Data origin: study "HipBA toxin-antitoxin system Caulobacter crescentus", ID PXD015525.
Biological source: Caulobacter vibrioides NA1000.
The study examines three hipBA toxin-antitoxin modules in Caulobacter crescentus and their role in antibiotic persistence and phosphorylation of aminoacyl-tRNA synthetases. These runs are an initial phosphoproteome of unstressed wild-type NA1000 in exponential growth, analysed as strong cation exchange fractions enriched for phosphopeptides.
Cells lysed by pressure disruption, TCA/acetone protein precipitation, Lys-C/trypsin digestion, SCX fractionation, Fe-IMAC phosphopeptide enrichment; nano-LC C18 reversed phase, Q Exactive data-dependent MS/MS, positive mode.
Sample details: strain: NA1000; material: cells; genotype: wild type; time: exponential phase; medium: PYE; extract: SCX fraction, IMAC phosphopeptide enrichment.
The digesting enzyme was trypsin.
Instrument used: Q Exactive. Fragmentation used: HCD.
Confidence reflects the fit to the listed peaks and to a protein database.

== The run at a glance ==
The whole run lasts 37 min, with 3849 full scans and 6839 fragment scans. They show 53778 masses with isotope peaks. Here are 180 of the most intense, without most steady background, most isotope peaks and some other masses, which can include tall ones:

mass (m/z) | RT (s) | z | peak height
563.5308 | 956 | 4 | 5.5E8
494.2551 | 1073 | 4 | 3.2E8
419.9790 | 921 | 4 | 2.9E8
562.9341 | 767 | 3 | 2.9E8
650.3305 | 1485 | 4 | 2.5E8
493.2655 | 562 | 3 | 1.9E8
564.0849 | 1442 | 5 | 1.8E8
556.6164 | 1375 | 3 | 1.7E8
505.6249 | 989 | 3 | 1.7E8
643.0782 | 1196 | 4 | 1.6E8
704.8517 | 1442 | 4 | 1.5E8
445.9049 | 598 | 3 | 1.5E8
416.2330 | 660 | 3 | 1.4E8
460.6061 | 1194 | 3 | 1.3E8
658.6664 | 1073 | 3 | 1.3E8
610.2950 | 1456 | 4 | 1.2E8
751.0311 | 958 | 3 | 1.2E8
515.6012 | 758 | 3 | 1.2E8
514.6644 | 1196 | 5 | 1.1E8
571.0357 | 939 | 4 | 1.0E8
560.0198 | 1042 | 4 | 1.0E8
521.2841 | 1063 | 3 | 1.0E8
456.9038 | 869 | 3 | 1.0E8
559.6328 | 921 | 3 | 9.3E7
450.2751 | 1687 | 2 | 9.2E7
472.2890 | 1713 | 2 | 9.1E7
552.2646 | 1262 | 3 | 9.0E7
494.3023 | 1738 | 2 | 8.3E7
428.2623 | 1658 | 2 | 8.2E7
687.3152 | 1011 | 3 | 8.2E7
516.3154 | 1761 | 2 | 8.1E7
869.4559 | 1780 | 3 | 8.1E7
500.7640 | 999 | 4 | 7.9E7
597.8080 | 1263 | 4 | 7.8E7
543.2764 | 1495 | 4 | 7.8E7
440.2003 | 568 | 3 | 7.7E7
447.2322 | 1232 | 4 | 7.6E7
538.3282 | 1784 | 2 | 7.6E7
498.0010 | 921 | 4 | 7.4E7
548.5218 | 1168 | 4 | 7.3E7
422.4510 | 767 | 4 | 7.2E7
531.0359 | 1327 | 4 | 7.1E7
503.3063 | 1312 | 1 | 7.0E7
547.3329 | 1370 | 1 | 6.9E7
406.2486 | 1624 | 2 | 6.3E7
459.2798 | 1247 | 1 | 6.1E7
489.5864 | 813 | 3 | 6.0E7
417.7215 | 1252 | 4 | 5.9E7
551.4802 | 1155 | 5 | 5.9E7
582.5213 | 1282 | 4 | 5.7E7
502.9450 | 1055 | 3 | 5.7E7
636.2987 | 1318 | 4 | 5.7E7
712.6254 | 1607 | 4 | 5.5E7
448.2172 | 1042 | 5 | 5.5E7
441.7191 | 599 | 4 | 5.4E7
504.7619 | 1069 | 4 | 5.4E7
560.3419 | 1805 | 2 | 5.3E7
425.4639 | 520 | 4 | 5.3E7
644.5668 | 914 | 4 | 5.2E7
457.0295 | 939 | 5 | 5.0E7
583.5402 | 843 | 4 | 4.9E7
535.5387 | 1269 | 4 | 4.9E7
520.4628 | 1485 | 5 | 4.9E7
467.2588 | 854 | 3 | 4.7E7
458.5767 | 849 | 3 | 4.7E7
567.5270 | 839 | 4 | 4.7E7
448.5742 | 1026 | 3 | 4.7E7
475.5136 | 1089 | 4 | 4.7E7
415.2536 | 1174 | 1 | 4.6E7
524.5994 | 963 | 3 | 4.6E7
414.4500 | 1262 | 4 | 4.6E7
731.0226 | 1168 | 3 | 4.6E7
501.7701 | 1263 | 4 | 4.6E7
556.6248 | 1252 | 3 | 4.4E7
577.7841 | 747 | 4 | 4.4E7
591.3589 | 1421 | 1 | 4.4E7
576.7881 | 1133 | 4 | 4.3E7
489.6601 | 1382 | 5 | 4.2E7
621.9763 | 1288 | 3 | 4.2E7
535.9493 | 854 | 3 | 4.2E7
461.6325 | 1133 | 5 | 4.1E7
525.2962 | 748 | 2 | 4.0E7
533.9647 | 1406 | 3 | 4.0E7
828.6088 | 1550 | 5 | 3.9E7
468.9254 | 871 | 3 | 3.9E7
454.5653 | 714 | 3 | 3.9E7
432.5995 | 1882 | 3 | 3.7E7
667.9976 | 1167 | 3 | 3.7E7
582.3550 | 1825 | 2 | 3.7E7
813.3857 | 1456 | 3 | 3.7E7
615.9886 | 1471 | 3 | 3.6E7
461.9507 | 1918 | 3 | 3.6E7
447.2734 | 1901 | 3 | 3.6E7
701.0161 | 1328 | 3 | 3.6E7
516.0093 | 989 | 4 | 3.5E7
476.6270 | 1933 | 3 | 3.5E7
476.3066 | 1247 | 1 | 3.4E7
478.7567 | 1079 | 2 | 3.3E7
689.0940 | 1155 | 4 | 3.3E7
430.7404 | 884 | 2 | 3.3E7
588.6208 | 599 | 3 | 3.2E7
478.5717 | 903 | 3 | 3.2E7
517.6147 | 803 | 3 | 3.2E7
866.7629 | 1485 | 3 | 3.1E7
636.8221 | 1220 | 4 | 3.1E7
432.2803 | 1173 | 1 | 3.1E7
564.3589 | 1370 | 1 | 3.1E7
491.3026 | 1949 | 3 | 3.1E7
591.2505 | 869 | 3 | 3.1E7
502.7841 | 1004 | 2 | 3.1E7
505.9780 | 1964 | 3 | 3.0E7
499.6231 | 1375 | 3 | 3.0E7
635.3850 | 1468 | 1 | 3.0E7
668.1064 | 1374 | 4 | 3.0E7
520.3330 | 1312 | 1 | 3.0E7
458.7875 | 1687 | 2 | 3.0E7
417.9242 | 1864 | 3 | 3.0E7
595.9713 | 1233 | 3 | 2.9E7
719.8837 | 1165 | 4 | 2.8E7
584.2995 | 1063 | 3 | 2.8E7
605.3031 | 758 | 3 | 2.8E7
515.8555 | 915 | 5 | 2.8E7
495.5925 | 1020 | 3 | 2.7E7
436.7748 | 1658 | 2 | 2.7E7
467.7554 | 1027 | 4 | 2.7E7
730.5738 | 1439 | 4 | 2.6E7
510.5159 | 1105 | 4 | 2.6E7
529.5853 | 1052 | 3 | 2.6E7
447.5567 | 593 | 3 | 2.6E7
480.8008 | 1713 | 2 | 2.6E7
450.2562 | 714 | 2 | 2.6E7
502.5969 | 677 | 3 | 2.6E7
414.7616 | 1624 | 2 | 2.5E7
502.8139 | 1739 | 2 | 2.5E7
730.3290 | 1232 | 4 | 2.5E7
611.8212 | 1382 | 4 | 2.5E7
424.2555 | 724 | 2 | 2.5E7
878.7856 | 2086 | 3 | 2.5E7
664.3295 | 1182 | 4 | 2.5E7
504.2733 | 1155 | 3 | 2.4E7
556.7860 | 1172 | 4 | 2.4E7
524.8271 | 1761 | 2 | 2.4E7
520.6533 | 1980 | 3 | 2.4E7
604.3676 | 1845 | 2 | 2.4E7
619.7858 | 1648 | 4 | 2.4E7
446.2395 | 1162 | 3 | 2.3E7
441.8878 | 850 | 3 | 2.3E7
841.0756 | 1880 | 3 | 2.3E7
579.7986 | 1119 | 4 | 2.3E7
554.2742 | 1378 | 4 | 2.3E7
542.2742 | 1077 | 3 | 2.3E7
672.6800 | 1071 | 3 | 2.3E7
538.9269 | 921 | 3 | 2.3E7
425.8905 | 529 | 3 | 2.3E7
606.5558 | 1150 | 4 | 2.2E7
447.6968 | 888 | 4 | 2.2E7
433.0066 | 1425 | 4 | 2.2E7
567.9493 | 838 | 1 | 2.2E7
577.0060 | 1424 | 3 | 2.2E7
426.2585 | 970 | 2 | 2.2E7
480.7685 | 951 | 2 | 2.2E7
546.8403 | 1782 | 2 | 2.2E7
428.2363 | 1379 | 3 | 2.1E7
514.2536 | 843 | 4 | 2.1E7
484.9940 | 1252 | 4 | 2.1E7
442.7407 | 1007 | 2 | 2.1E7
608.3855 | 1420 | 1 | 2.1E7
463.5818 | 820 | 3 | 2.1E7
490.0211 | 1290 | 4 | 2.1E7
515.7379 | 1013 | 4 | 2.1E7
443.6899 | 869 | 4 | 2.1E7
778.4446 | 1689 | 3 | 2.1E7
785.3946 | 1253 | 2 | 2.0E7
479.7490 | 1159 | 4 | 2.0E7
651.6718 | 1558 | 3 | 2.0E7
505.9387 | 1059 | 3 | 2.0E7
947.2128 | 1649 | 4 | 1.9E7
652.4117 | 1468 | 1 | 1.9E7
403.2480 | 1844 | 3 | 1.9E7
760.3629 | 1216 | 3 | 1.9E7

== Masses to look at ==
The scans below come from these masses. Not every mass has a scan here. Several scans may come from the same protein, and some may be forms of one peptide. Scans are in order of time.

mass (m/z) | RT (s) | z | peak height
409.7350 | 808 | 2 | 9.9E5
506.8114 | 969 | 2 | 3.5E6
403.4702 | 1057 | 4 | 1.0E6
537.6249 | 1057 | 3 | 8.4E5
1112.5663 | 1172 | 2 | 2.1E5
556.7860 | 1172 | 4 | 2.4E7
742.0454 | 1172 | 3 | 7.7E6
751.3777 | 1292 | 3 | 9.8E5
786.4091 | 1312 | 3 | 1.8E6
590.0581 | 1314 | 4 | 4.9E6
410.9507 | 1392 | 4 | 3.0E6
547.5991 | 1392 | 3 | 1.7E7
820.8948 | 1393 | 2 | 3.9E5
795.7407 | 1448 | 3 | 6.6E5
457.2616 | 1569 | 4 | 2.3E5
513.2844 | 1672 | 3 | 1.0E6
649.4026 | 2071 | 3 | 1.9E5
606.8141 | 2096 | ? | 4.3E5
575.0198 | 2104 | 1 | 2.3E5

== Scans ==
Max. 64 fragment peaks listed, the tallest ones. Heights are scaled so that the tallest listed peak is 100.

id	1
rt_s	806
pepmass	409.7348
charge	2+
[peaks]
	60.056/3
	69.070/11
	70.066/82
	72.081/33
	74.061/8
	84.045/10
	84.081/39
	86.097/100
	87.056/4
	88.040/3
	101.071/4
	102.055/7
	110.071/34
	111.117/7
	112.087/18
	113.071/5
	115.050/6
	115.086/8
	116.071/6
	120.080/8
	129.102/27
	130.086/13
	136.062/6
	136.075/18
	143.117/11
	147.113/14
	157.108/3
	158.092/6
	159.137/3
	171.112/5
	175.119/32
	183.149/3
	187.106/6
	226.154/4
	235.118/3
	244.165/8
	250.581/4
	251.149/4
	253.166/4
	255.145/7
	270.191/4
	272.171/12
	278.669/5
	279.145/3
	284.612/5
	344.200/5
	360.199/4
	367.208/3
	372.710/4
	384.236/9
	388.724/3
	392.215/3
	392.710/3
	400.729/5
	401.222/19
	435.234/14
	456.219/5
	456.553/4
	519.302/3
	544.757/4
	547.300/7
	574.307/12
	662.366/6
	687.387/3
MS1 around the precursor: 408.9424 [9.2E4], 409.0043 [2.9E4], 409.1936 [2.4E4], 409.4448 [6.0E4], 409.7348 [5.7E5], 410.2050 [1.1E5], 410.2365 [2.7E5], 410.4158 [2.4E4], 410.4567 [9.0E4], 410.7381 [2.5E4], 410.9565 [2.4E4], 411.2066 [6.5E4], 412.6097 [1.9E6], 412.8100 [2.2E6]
Proposed peptides:
- GGLRYPR (confidence 0.90)
Source protein: M61 glycyl aminopeptidase (CCNA_03146, A0A0H3CCH2)
Ions assigned: Imm-P = 70.066; Imm-L/I = 86.097; a(2) = 87.056; Imm-R-NH3 = 112.087; b(2) = 115.050; Imm-Y = 136.075; internal GL-CO = 143.117; y(1)-H2O = 157.108; y(1)-NH3 = 158.092; internal GL = 171.112; y(1) = 175.119; y(2)-NH3 = 255.145; internal LR = 270.191; y(2) = 272.171; y(5)-NH3++ = 344.200; b(4)-NH3 = 367.208; y(6)-NH3++ = 372.710; b(4) = 384.236; prec-H2O++ = 400.729; prec-NH3++ = 401.222; y(3) = 435.234; a(5) = 519.302; b(5) = 547.300; y(4)-NH3 = 574.307; y(5)-NH3 = 687.387

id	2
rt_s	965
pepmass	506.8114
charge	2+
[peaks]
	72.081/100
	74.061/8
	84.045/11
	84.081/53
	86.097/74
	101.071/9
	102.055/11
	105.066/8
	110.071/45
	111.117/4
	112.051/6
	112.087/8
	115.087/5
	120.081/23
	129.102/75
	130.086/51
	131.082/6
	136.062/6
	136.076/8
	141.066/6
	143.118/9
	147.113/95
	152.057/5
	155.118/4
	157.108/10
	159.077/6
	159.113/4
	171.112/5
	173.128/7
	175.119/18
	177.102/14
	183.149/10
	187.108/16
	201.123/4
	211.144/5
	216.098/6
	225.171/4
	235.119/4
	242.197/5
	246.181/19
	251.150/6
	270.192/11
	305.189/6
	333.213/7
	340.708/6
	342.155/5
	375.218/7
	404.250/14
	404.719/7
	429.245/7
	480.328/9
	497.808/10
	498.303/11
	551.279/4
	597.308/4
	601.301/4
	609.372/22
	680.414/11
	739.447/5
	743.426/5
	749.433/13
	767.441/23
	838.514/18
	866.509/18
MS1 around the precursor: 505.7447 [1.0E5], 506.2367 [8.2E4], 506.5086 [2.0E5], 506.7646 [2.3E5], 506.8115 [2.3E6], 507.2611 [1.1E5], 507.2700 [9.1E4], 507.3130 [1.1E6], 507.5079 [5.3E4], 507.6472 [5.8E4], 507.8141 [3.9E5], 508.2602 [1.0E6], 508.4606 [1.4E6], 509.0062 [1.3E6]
Proposed peptides:
- RIPIEASVK (confidence 0.99)
Source protein: M61 glycyl aminopeptidase (CCNA_03146, A0A0H3CCH2)
Ions assigned: Imm-V = 72.081; Imm-E-H2O = 84.045; Imm-K-NH3 = 84.081; Imm-L/I = 86.097; Imm-E = 102.055; Imm-R-NH3 = 112.087; y(1)-H2O = 129.102; y(1)-NH3 = 130.086; internal AS-CO = 131.082; internal AS-H2O = 141.066; y(1) = 147.113; internal AS = 159.077; internal SV-CO = 159.113; internal IP-CO = 183.149; internal SV = 187.108; internal IP = 211.144; a(2) = 242.197; y(2) = 246.181; b(2) = 270.192; b(5)++ = 305.189; y(3) = 333.213; b(6)++ = 340.708; b(7)-H2O++ = 375.218; y(4) = 404.250; b(4) = 480.328; prec-H2O++ = 497.808; prec-NH3++ = 498.303; b(5) = 609.372; b(6) = 680.414; a(7) = 739.447; y(7) = 743.426; b(7)-H2O = 749.433; b(7) = 767.441; a(8) = 838.514; b(8) = 866.509

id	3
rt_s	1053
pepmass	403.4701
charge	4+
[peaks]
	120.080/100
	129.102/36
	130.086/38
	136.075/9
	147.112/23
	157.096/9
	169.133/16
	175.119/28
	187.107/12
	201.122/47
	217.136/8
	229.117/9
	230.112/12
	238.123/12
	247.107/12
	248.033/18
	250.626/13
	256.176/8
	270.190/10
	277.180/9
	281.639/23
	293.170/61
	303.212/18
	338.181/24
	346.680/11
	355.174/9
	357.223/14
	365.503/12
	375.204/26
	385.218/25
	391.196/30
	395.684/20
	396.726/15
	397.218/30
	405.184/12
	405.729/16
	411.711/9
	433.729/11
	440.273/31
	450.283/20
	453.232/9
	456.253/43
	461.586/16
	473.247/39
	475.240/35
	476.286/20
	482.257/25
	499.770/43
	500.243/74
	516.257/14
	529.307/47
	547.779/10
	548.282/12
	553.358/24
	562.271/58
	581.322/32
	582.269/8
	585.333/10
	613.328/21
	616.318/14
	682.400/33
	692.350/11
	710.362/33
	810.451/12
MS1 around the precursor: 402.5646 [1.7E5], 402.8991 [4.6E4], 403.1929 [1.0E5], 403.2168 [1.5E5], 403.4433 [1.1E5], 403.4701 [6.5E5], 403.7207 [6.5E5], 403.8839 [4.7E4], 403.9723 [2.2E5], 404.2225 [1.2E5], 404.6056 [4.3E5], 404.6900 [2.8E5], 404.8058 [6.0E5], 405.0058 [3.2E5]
Proposed peptides:
- DLRDLSTQELHRK (confidence 0.99)
Source protein: Uncharacterized protein (CCNA_00318, A0A0H3C499)
Ions assigned: y(1)-H2O = 129.102; y(1)-NH3 = 130.086; y(1) = 147.112; a(2) = 201.122; b(2) = 229.117; b(4)++ = 250.626; y(4)++ = 277.180; y(2) = 303.212; a(3) = 357.223; b(3) = 385.218; y(6)-H2O++ = 396.726; y(6)-NH3++ = 397.218; y(6)++ = 405.729; y(3) = 440.273; y(7)++ = 456.253; y(11)+++ = 461.586; y(8)++ = 499.770; b(4) = 500.243; y(4) = 553.358; a(5) = 585.333; b(5) = 613.328; y(5) = 682.400; y(6) = 810.451

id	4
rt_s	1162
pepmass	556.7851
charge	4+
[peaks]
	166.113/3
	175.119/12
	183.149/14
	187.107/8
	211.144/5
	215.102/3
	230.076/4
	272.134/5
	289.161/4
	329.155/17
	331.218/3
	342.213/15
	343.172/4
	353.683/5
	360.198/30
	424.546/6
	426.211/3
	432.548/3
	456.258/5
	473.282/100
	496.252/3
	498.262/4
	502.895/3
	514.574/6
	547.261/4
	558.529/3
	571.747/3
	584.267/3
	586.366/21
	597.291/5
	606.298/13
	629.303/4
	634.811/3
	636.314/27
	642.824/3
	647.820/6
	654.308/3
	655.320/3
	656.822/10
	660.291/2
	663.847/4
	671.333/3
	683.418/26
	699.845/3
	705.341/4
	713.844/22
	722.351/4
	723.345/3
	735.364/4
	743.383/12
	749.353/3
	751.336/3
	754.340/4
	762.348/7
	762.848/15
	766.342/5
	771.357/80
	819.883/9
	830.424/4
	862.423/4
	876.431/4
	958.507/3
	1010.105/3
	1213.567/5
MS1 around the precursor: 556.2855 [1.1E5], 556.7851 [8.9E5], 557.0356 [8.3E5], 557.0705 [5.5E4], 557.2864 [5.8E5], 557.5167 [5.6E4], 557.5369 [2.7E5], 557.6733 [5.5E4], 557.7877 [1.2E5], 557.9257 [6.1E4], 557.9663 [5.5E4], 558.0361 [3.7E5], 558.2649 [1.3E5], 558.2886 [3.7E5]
Proposed peptides:
- GRDWRPVQDTTNDPIIANR (confidence 0.99)
Source protein: M61 glycyl aminopeptidase (CCNA_03146, A0A0H3CCH2)
Ions assigned: y(1) = 175.119; internal PI-CO = 183.149; internal PI = 211.144; internal ND = 230.076; y(2)-NH3 = 272.134; y(2) = 289.161; b(3) = 329.155; y(6)++ = 342.213; y(3)-NH3 = 343.172; y(3) = 360.198; y(4)-NH3 = 456.258; y(4) = 473.282; b(8)++ = 498.262; b(13)+++ = 514.574; b(9)-NH3++ = 547.261; y(5) = 586.366; b(10)-H2O++ = 597.291; b(10)++ = 606.298; b(11)-H2O++ = 647.820; b(5)-NH3 = 654.308; b(11)++ = 656.822; b(5) = 671.333; y(6) = 683.418; b(12)++ = 713.844; b(13)-H2O++ = 762.348; b(13)-NH3++ = 762.848; b(13)++ = 771.357; b(14)++ = 819.883; b(15)++ = 876.431

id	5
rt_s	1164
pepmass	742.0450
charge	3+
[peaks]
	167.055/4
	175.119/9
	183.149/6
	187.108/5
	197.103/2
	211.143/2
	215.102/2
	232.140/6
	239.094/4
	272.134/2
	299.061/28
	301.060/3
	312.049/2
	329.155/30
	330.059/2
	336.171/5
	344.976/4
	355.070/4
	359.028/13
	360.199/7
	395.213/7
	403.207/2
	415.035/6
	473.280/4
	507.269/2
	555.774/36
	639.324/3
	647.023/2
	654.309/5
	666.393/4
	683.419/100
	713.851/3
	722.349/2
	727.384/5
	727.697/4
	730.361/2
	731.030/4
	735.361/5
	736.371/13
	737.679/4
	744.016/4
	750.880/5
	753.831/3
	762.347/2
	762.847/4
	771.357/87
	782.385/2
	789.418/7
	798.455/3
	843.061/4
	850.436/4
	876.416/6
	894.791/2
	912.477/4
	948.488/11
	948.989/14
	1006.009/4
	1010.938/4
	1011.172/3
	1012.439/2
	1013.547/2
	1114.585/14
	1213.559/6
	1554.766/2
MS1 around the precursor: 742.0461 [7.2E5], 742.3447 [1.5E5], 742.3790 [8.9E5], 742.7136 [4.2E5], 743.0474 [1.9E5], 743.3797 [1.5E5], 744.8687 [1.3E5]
Same neutral mass as scan 4, in a different charge state and at about the same time. Recurring here: that scan's b(3), b(12)++, b(13)++, b(15)++, y(1), y(3), y(4) and y(6).
Proposed peptides:
- GRDWRPVQDTTNDPIIANR (confidence 0.99)
Source protein: M61 glycyl aminopeptidase (CCNA_03146, A0A0H3CCH2)
Ions assigned: y(1) = 175.119; internal PI-CO = 183.149; b(2)-NH3 = 197.103; internal PI = 211.143; y(2)-NH3 = 272.134; b(3) = 329.155; b(5)++ = 336.171; y(3) = 360.199; y(4) = 473.280; y(9)++ = 507.269; b(9)++ = 555.774; b(5)-NH3 = 654.309; y(6)-NH3 = 666.393; y(6) = 683.419; b(12)++ = 713.851; prec-NH3+++ = 736.371; b(13)-H2O++ = 762.347; b(13)-NH3++ = 762.847; b(13)++ = 771.357; y(7) = 798.455; b(7)-NH3 = 850.436; b(15)++ = 876.416; y(8) = 912.477; y(16)++ = 948.488; y(16)++ M+1 = 948.989; y(17)++ = 1006.009; y(9) = 1013.547; y(10) = 1114.585

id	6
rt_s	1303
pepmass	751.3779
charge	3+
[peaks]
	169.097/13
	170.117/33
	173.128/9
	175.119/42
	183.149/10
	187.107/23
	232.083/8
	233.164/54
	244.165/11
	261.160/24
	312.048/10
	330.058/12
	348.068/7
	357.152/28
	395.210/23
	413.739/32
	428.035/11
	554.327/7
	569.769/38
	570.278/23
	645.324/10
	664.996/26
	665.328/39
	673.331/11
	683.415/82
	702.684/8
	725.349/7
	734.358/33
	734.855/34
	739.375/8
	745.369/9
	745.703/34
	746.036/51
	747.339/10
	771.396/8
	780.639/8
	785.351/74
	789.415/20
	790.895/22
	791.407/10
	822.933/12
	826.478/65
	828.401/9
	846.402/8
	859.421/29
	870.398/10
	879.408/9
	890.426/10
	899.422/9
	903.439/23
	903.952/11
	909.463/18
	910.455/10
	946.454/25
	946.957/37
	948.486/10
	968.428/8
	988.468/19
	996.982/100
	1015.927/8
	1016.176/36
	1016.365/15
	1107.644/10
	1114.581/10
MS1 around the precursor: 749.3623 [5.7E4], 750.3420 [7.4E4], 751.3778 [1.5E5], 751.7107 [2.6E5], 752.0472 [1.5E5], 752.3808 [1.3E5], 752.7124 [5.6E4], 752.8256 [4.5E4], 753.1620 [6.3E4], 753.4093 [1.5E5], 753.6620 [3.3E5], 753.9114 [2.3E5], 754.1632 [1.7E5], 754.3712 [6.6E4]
Proposed peptides: none found

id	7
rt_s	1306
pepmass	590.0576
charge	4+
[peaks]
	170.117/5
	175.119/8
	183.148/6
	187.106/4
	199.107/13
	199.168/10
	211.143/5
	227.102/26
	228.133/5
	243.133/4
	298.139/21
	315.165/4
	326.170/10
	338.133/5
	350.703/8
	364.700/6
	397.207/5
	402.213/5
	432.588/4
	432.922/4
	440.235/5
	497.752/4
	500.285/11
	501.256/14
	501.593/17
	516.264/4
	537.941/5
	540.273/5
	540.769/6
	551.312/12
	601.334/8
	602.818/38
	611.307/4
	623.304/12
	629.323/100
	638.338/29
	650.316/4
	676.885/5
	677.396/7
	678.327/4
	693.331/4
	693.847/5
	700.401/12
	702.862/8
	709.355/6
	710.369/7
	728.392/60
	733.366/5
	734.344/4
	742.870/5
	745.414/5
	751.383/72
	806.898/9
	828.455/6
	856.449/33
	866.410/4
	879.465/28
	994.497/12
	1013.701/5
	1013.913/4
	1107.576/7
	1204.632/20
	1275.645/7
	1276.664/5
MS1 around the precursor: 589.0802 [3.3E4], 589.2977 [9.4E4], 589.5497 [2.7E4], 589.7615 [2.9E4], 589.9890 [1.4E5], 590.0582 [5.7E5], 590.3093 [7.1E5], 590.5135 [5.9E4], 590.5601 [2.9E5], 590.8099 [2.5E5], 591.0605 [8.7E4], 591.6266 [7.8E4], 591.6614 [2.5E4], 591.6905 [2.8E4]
Proposed peptides:
- TRIEEVQPEAPLDGLERGGYK (confidence 0.99)
Source protein: M61 glycyl aminopeptidase (CCNA_03146, A0A0H3CCH2)
Ions assigned: internal PL-CO = 183.148; internal PE-CO = 199.107; internal PL = 211.143; internal PE = 227.102; internal VQ = 228.133; internal IE = 243.133; internal PEA = 298.139; b(5)++ = 315.165; internal PLD = 326.170; b(6)++ = 364.700; internal APLD = 397.207; y(11)+++ = 402.213; y(8)++ = 440.235; y(9)++ = 497.752; b(4) = 500.285; y(14)+++ = 501.256; y(14)+++ M+1 = 501.593; y(11)++ = 602.818; b(5)-H2O = 611.307; internal PEAPLD = 623.304; b(5) = 629.323; y(12)++ = 638.338; y(13)-H2O++ = 693.847; a(6) = 700.401; y(13)++ = 702.862; y(6) = 709.355; b(6)-H2O = 710.369; b(6) = 728.392; y(14)-NH3++ = 742.870; y(14)++ = 751.383; y(15)-NH3++ = 806.898; a(7) = 828.455; b(7) = 856.449; y(8) = 879.465; y(9) = 994.497; y(10) = 1107.576; y(11) = 1204.632; y(12) = 1275.645

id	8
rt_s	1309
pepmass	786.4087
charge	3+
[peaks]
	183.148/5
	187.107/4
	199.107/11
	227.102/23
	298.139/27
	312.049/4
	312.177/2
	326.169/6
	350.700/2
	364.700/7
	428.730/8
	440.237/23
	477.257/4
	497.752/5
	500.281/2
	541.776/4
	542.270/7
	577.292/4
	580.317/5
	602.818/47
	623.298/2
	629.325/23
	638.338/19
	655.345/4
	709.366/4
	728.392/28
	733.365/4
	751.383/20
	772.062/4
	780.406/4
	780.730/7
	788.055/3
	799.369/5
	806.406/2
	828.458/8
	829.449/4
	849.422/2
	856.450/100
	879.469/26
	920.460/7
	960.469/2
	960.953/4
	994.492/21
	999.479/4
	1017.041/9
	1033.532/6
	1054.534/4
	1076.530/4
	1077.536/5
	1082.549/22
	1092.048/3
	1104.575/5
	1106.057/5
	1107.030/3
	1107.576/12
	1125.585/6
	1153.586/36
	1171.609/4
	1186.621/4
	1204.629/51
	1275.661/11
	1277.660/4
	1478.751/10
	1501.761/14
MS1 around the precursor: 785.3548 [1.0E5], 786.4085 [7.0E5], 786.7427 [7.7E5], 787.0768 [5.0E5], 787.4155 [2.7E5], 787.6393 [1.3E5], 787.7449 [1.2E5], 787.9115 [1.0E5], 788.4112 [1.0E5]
The same neutral mass as scan 7, at another charge and at about the same time. The peaks in common include scan 7's y(9), y(9)++, y(10), y(11), y(11)++, y(12), y(12)++ and y(14)++.
Proposed peptides:
- TRIEEVQPEAPLDGLERGGYK (confidence 0.99)
Source protein: M61 glycyl aminopeptidase (CCNA_03146, A0A0H3CCH2)
Ions assigned: internal PE-CO = 199.107; internal PE = 227.102; internal PEA = 298.139; internal PLD = 326.169; b(6)++ = 364.700; b(7)++ = 428.730; y(8)++ = 440.237; b(8)++ = 477.257; y(9)++ = 497.752; b(4) = 500.281; b(9)++ = 541.776; b(10)++ = 577.292; y(5) = 580.317; y(11)++ = 602.818; b(5) = 629.325; y(12)++ = 638.338; y(6) = 709.366; b(6) = 728.392; y(14)++ = 751.383; prec-H2O+++ = 780.406; prec-NH3+++ = 780.730; y(15)-H2O++ = 806.406; a(7) = 828.458; b(7) = 856.450; y(8) = 879.469; y(17)-H2O++ = 920.460; y(9) = 994.492; b(9) = 1082.549; b(20)++ = 1106.057; y(10) = 1107.576; a(10) = 1125.585; b(10) = 1153.586; y(11)-H2O = 1186.621; y(11) = 1204.629; y(12) = 1275.661; b(13) = 1478.751; y(14) = 1501.761

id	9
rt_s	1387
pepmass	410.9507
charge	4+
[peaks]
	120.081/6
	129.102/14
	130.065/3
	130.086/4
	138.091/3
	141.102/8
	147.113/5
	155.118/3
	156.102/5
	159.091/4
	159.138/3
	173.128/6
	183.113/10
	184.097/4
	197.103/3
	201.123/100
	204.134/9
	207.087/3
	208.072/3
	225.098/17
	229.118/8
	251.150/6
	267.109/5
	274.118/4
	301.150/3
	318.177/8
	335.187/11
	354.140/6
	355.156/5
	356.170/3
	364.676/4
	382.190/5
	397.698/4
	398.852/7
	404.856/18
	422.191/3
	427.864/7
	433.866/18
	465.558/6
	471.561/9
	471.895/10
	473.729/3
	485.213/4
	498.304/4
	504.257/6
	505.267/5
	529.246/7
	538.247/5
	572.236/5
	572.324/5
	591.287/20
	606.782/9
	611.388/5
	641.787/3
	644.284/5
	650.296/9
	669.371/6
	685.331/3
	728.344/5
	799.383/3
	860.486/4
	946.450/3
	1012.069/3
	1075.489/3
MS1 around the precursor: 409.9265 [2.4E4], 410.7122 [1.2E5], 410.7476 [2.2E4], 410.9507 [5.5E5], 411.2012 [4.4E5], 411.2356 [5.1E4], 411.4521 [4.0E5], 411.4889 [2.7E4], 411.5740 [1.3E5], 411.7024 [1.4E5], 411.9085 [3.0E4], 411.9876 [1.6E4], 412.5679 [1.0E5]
Proposed peptides:
- DLLSHEFAHSWNGK (confidence 0.99)
Source protein: M61 glycyl aminopeptidase (CCNA_03146, A0A0H3CCH2)
Ions assigned: Imm-F = 120.081; y(1)-H2O = 129.102; y(1)-NH3 = 130.086; y(1) = 147.113; Imm-W = 159.091; internal SH-CO = 197.103; a(2) = 201.123; y(2) = 204.134; internal SH-H2O = 207.087; internal SH = 225.098; b(2) = 229.118; internal HE = 267.109; internal SW = 274.118; y(3)-NH3 = 301.150; y(3) = 318.177; internal SHE = 354.140; internal FAH = 356.170; y(6)++ = 364.676; y(10)+++ = 404.856; y(11)+++ = 433.866; y(12)+++ = 471.561; y(12)+++ M+1 = 471.895; y(8)++ = 473.729; internal HEFA = 485.213; y(4) = 504.257; y(9)-H2O++ = 529.246; y(9)++ = 538.247; y(5) = 591.287; y(10)++ = 606.782; y(11)-NH3++ = 641.787; y(11)++ = 650.296; y(6) = 728.344; y(7) = 799.383; y(8) = 946.450; y(9) = 1075.489

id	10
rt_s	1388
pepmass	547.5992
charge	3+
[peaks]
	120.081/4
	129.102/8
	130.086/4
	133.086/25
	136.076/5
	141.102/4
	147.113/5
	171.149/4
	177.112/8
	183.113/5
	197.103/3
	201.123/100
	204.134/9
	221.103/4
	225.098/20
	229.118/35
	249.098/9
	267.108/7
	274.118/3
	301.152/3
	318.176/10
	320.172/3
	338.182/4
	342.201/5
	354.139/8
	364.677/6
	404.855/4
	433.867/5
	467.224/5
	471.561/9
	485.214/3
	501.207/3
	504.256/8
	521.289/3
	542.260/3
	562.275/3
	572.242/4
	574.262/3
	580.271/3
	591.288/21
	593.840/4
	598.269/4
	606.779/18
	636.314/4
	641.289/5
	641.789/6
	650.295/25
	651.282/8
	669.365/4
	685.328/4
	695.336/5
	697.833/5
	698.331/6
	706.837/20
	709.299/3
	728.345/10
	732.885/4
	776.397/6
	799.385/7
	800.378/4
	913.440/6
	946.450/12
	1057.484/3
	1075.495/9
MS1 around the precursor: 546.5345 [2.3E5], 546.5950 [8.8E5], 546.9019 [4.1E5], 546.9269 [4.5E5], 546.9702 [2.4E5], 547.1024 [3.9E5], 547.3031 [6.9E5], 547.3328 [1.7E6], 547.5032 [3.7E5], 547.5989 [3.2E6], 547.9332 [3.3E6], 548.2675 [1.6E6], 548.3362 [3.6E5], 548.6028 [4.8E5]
Same neutral mass as scan 9, in a different charge state and at about the same time. Shared peaks include that scan's y(6)++, y(7), y(8), y(9), y(10)++, y(11)++, y(11)+++ and y(12)+++.
Proposed peptides:
- DLLSHEFAHSWNGK (confidence 0.99)
Source protein: M61 glycyl aminopeptidase (CCNA_03146, A0A0H3CCH2)
Ions assigned: Imm-F = 120.081; y(1)-H2O = 129.102; y(1)-NH3 = 130.086; y(1) = 147.113; internal SH-CO = 197.103; a(2) = 201.123; y(2) = 204.134; internal SH = 225.098; b(2) = 229.118; internal HE-H2O = 249.098; internal HE = 267.108; internal SW = 274.118; y(3)-NH3 = 301.152; y(3) = 318.176; internal LSH-H2O = 320.172; internal LSH = 338.182; b(3) = 342.201; internal SHE = 354.139; y(6)++ = 364.677; y(11)+++ = 433.867; internal LSHE = 467.224; y(12)+++ = 471.561; internal HEFA = 485.214; internal SHEF = 501.207; y(4) = 504.256; y(5)-NH3 = 574.262; y(5) = 591.288; y(10)-NH3++ = 598.269; y(10)++ = 606.779; y(11)-H2O++ = 641.289; y(11)-H2O++ M+1 = 641.789; y(11)++ = 650.295; b(6) = 695.336; y(12)-H2O++ = 697.833; y(12)-NH3++ = 698.331; y(12)++ = 706.837; y(6) = 728.345; y(7) = 799.385; b(8) = 913.440; y(8) = 946.450; y(9)-H2O = 1057.484; y(9) = 1075.495

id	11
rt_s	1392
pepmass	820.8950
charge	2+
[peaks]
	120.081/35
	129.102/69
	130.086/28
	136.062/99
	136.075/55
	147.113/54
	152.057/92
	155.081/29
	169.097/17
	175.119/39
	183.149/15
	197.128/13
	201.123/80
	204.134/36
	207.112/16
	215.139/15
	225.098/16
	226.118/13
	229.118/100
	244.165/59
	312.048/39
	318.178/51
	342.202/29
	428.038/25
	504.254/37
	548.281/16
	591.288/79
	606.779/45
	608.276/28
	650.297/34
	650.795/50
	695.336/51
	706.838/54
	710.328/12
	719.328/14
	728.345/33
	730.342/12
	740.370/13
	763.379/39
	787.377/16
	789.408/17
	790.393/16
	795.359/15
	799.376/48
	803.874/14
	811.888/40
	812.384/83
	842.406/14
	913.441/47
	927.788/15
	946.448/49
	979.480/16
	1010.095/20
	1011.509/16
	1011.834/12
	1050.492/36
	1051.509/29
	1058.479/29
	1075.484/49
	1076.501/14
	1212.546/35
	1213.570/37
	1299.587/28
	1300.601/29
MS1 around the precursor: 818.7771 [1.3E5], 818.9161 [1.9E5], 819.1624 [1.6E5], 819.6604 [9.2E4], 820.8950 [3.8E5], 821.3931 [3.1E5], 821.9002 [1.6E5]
The same neutral mass as scan 10, at another charge and at about the same time. Recurring here: scan 10's y(5), y(6), y(7), y(8), y(9), y(10)++, y(11)++ and y(12)++.
Proposed peptides:
- DLLSHEFAHSWNGK (confidence 0.99)
Source protein: M61 glycyl aminopeptidase (CCNA_03146, A0A0H3CCH2)
Ions assigned: Imm-F = 120.081; y(1)-H2O = 129.102; y(1)-NH3 = 130.086; y(1) = 147.113; a(2) = 201.123; y(2) = 204.134; internal SH = 225.098; b(2) = 229.118; y(3) = 318.178; b(3) = 342.202; y(4) = 504.254; b(5)-H2O = 548.281; y(5) = 591.288; y(10)++ = 606.779; y(11)++ = 650.297; y(11)++ M+1 = 650.795; b(6) = 695.336; y(12)++ = 706.838; y(6)-H2O = 710.328; b(12)++ = 719.328; y(6) = 728.345; y(13)++ = 763.379; y(7) = 799.376; prec-H2O++ = 811.888; prec-NH3++ = 812.384; b(7) = 842.406; b(8) = 913.441; y(8) = 946.448; b(9) = 1050.492; y(9)-NH3 = 1058.479; y(9) = 1075.484; y(10) = 1212.546; y(11) = 1299.587; y(11) M+1 = 1300.601

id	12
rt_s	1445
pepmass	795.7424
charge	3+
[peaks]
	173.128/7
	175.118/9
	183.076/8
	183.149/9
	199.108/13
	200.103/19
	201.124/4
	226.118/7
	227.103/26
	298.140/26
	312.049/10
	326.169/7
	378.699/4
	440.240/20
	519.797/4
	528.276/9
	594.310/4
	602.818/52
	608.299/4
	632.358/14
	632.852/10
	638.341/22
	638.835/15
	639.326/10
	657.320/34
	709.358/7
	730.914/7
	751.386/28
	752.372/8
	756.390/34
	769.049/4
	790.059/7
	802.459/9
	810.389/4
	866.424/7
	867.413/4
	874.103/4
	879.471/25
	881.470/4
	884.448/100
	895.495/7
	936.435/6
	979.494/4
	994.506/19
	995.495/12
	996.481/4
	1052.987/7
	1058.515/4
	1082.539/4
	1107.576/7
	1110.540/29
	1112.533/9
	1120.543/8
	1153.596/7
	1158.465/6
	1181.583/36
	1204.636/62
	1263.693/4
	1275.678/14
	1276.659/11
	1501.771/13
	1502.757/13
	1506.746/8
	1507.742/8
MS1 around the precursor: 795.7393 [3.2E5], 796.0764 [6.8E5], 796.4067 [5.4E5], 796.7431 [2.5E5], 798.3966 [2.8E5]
Relative to scan 8, the neutral mass is about 28.00 Da heavier. The peaks in common include scan 8's y(9), y(10), y(11), y(11)++, y(12), y(12)++, y(14) and y(14)++. Shifted by that mass, divided by the ion's charge: scan 8's b(4) to 528.276, b(5) to 657.320, b(6) to 756.390, b(6)++ to 378.699, b(7) to 884.448.
Proposed peptides:
- [Formyl]-TRIEEVQPEAPLDGLERGGYK (confidence 0.75)
Source protein: M61 glycyl aminopeptidase (CCNA_03146, A0A0H3CCH2), if the peptide is right
Ions assigned: internal PE-CO = 199.108; internal QP = 226.118; internal PE = 227.103; internal PEA = 298.140; internal PLD = 326.169; b(6)++ = 378.699; y(8)++ = 440.240; b(4) = 528.276; y(11)-NH3++ = 594.310; y(11)++ = 602.818; y(12)++ = 638.341; b(5) = 657.320; y(6) = 709.358; y(14)++ = 751.386; b(6) = 756.390; prec-NH3+++ = 790.059; b(7)-NH3 = 867.413; y(8) = 879.471; b(7) = 884.448; y(9) = 994.506; y(10) = 1107.576; b(9) = 1110.540; b(10) = 1181.583; y(11) = 1204.636; y(12) = 1275.678; y(14) = 1501.771; b(13) = 1506.746; b(13) M+1 = 1507.742

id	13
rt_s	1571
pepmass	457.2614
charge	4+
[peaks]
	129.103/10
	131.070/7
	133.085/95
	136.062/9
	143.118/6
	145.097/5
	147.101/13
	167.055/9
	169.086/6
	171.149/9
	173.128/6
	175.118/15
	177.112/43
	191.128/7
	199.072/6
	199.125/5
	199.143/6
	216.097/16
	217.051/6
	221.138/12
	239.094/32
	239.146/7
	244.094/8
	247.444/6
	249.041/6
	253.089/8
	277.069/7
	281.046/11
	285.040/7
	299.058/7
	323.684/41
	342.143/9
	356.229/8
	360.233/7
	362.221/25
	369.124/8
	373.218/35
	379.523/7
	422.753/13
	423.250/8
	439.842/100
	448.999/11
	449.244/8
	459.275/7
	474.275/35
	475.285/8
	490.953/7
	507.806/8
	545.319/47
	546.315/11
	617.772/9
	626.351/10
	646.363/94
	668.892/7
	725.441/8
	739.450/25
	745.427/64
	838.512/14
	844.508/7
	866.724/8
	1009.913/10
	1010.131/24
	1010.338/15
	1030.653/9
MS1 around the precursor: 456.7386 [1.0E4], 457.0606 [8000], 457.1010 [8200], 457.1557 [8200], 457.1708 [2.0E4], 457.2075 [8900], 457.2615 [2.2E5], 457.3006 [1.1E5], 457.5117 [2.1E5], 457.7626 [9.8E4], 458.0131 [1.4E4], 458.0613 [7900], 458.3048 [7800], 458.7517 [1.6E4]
Proposed peptides:
- NELDRLAGLVVTANGKR (confidence 0.99)
Source protein: M61 glycyl aminopeptidase (CCNA_03146, A0A0H3CCH2)
Ions assigned: y(1) = 175.118; a(2) = 216.097; b(2) = 244.094; y(6)++ = 323.684; y(3) = 360.233; y(7)++ = 373.218; y(8)++ = 422.753; y(4) = 474.275; y(10)++ = 507.806; y(5) = 545.319; y(6) = 646.363; y(7) = 745.427; y(8) = 844.508

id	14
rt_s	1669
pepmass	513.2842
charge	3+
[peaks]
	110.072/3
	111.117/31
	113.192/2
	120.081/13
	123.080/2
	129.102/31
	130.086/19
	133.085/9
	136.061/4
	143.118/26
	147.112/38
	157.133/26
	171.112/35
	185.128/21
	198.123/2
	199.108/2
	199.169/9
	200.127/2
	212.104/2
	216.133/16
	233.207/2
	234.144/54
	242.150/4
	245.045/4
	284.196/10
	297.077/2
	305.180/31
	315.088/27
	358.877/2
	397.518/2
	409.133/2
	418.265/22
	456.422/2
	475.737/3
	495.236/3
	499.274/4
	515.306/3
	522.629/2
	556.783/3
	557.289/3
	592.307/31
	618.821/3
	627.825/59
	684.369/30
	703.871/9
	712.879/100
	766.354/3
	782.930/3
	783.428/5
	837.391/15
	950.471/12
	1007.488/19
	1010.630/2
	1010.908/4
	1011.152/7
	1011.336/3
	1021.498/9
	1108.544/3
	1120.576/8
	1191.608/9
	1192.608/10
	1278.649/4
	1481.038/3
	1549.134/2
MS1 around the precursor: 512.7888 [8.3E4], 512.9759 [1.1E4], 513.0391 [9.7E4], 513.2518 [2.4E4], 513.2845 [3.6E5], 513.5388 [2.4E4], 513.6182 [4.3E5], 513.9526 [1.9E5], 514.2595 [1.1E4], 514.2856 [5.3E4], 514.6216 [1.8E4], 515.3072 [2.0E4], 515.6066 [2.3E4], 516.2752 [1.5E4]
Proposed peptides:
- LGLAADRFFEIASK (confidence 0.99)
Source protein: 3-hydroxyisobutyrate dehydrogenase (CCNA_01416, A0A0H3C9B4)
Ions assigned: Imm-F = 120.081; y(1)-H2O = 129.102; y(1)-NH3 = 130.086; a(2) = 143.118; y(1) = 147.112; internal LA-CO = 157.133; b(2) = 171.112; internal LA = 185.128; y(2)-H2O = 216.133; y(2) = 234.144; internal GLA = 242.150; b(3) = 284.196; y(3) = 305.180; y(4) = 418.265; y(8)++ = 499.274; y(9)++ = 556.783; y(9)++ M+1 = 557.289; y(10)++ = 592.307; y(11)-H2O++ = 618.821; y(11)++ = 627.825; y(12)++ = 684.369; y(13)-H2O++ = 703.871; y(13)++ = 712.879; b(10) = 1120.576

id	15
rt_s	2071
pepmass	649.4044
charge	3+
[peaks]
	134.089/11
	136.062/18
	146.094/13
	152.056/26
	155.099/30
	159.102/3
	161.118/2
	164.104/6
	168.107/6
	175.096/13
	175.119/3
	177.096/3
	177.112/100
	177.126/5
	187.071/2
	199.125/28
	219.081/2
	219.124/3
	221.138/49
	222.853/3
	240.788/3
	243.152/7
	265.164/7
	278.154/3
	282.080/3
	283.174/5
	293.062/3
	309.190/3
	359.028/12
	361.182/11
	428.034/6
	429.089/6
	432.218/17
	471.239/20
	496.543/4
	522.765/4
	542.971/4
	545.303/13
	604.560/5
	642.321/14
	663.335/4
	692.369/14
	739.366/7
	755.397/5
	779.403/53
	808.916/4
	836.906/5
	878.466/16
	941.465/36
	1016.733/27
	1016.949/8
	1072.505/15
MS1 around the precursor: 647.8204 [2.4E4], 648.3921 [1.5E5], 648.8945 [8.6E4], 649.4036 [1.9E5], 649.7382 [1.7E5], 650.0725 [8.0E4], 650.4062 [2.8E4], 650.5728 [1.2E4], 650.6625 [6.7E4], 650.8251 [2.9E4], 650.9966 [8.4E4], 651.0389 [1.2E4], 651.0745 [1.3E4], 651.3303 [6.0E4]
Proposed peptides: none found

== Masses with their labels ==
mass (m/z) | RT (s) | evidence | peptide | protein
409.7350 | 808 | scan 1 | GGLRYPR | M61 glycyl aminopeptidase (A0A0H3CCH2)
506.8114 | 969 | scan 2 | RIPIEASVK | M61 glycyl aminopeptidase (A0A0H3CCH2)
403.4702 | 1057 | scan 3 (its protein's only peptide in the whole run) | DLRDLSTQELHRK | Uncharacterized protein (A0A0H3C499) (rests on one peptide)
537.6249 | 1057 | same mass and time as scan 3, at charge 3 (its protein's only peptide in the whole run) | DLRDLSTQELHRK | Uncharacterized protein (A0A0H3C499) (rests on one peptide)
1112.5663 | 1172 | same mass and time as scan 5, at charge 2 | GRDWRPVQDTTNDPIIANR | M61 glycyl aminopeptidase (A0A0H3CCH2)
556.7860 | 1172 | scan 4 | GRDWRPVQDTTNDPIIANR | M61 glycyl aminopeptidase (A0A0H3CCH2)
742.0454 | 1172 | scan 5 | GRDWRPVQDTTNDPIIANR | M61 glycyl aminopeptidase (A0A0H3CCH2)
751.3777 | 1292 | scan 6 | unassigned | -
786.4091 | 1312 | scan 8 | TRIEEVQPEAPLDGLERGGYK | M61 glycyl aminopeptidase (A0A0H3CCH2)
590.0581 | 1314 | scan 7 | TRIEEVQPEAPLDGLERGGYK | M61 glycyl aminopeptidase (A0A0H3CCH2)
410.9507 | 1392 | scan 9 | DLLSHEFAHSWNGK | M61 glycyl aminopeptidase (A0A0H3CCH2)
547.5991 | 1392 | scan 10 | DLLSHEFAHSWNGK | M61 glycyl aminopeptidase (A0A0H3CCH2)
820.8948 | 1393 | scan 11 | DLLSHEFAHSWNGK | M61 glycyl aminopeptidase (A0A0H3CCH2)
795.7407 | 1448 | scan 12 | [Formyl]-TRIEEVQPEAPLDGLERGGYK (uncertain) | M61 glycyl aminopeptidase (A0A0H3CCH2), if the peptide is right
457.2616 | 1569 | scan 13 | NELDRLAGLVVTANGKR | M61 glycyl aminopeptidase (A0A0H3CCH2)
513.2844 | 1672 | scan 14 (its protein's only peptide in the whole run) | LGLAADRFFEIASK | 3-hydroxyisobutyrate dehydrogenase (A0A0H3C9B4) (rests on one peptide)
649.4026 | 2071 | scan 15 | unassigned | -
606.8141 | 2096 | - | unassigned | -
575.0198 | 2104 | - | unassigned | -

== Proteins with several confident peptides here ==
- Scans 1, 2, 4, 5, 7, 8, 9, 10, 11 and 13: 6 peptides of M61 glycyl aminopeptidase (CCNA_03146, A0A0H3CCH2). These scans cover residues 101-117, 183-191, 328-341, 404-422, 504-524 and 628-634 of its 653 residues. Scan 12 may belong here too.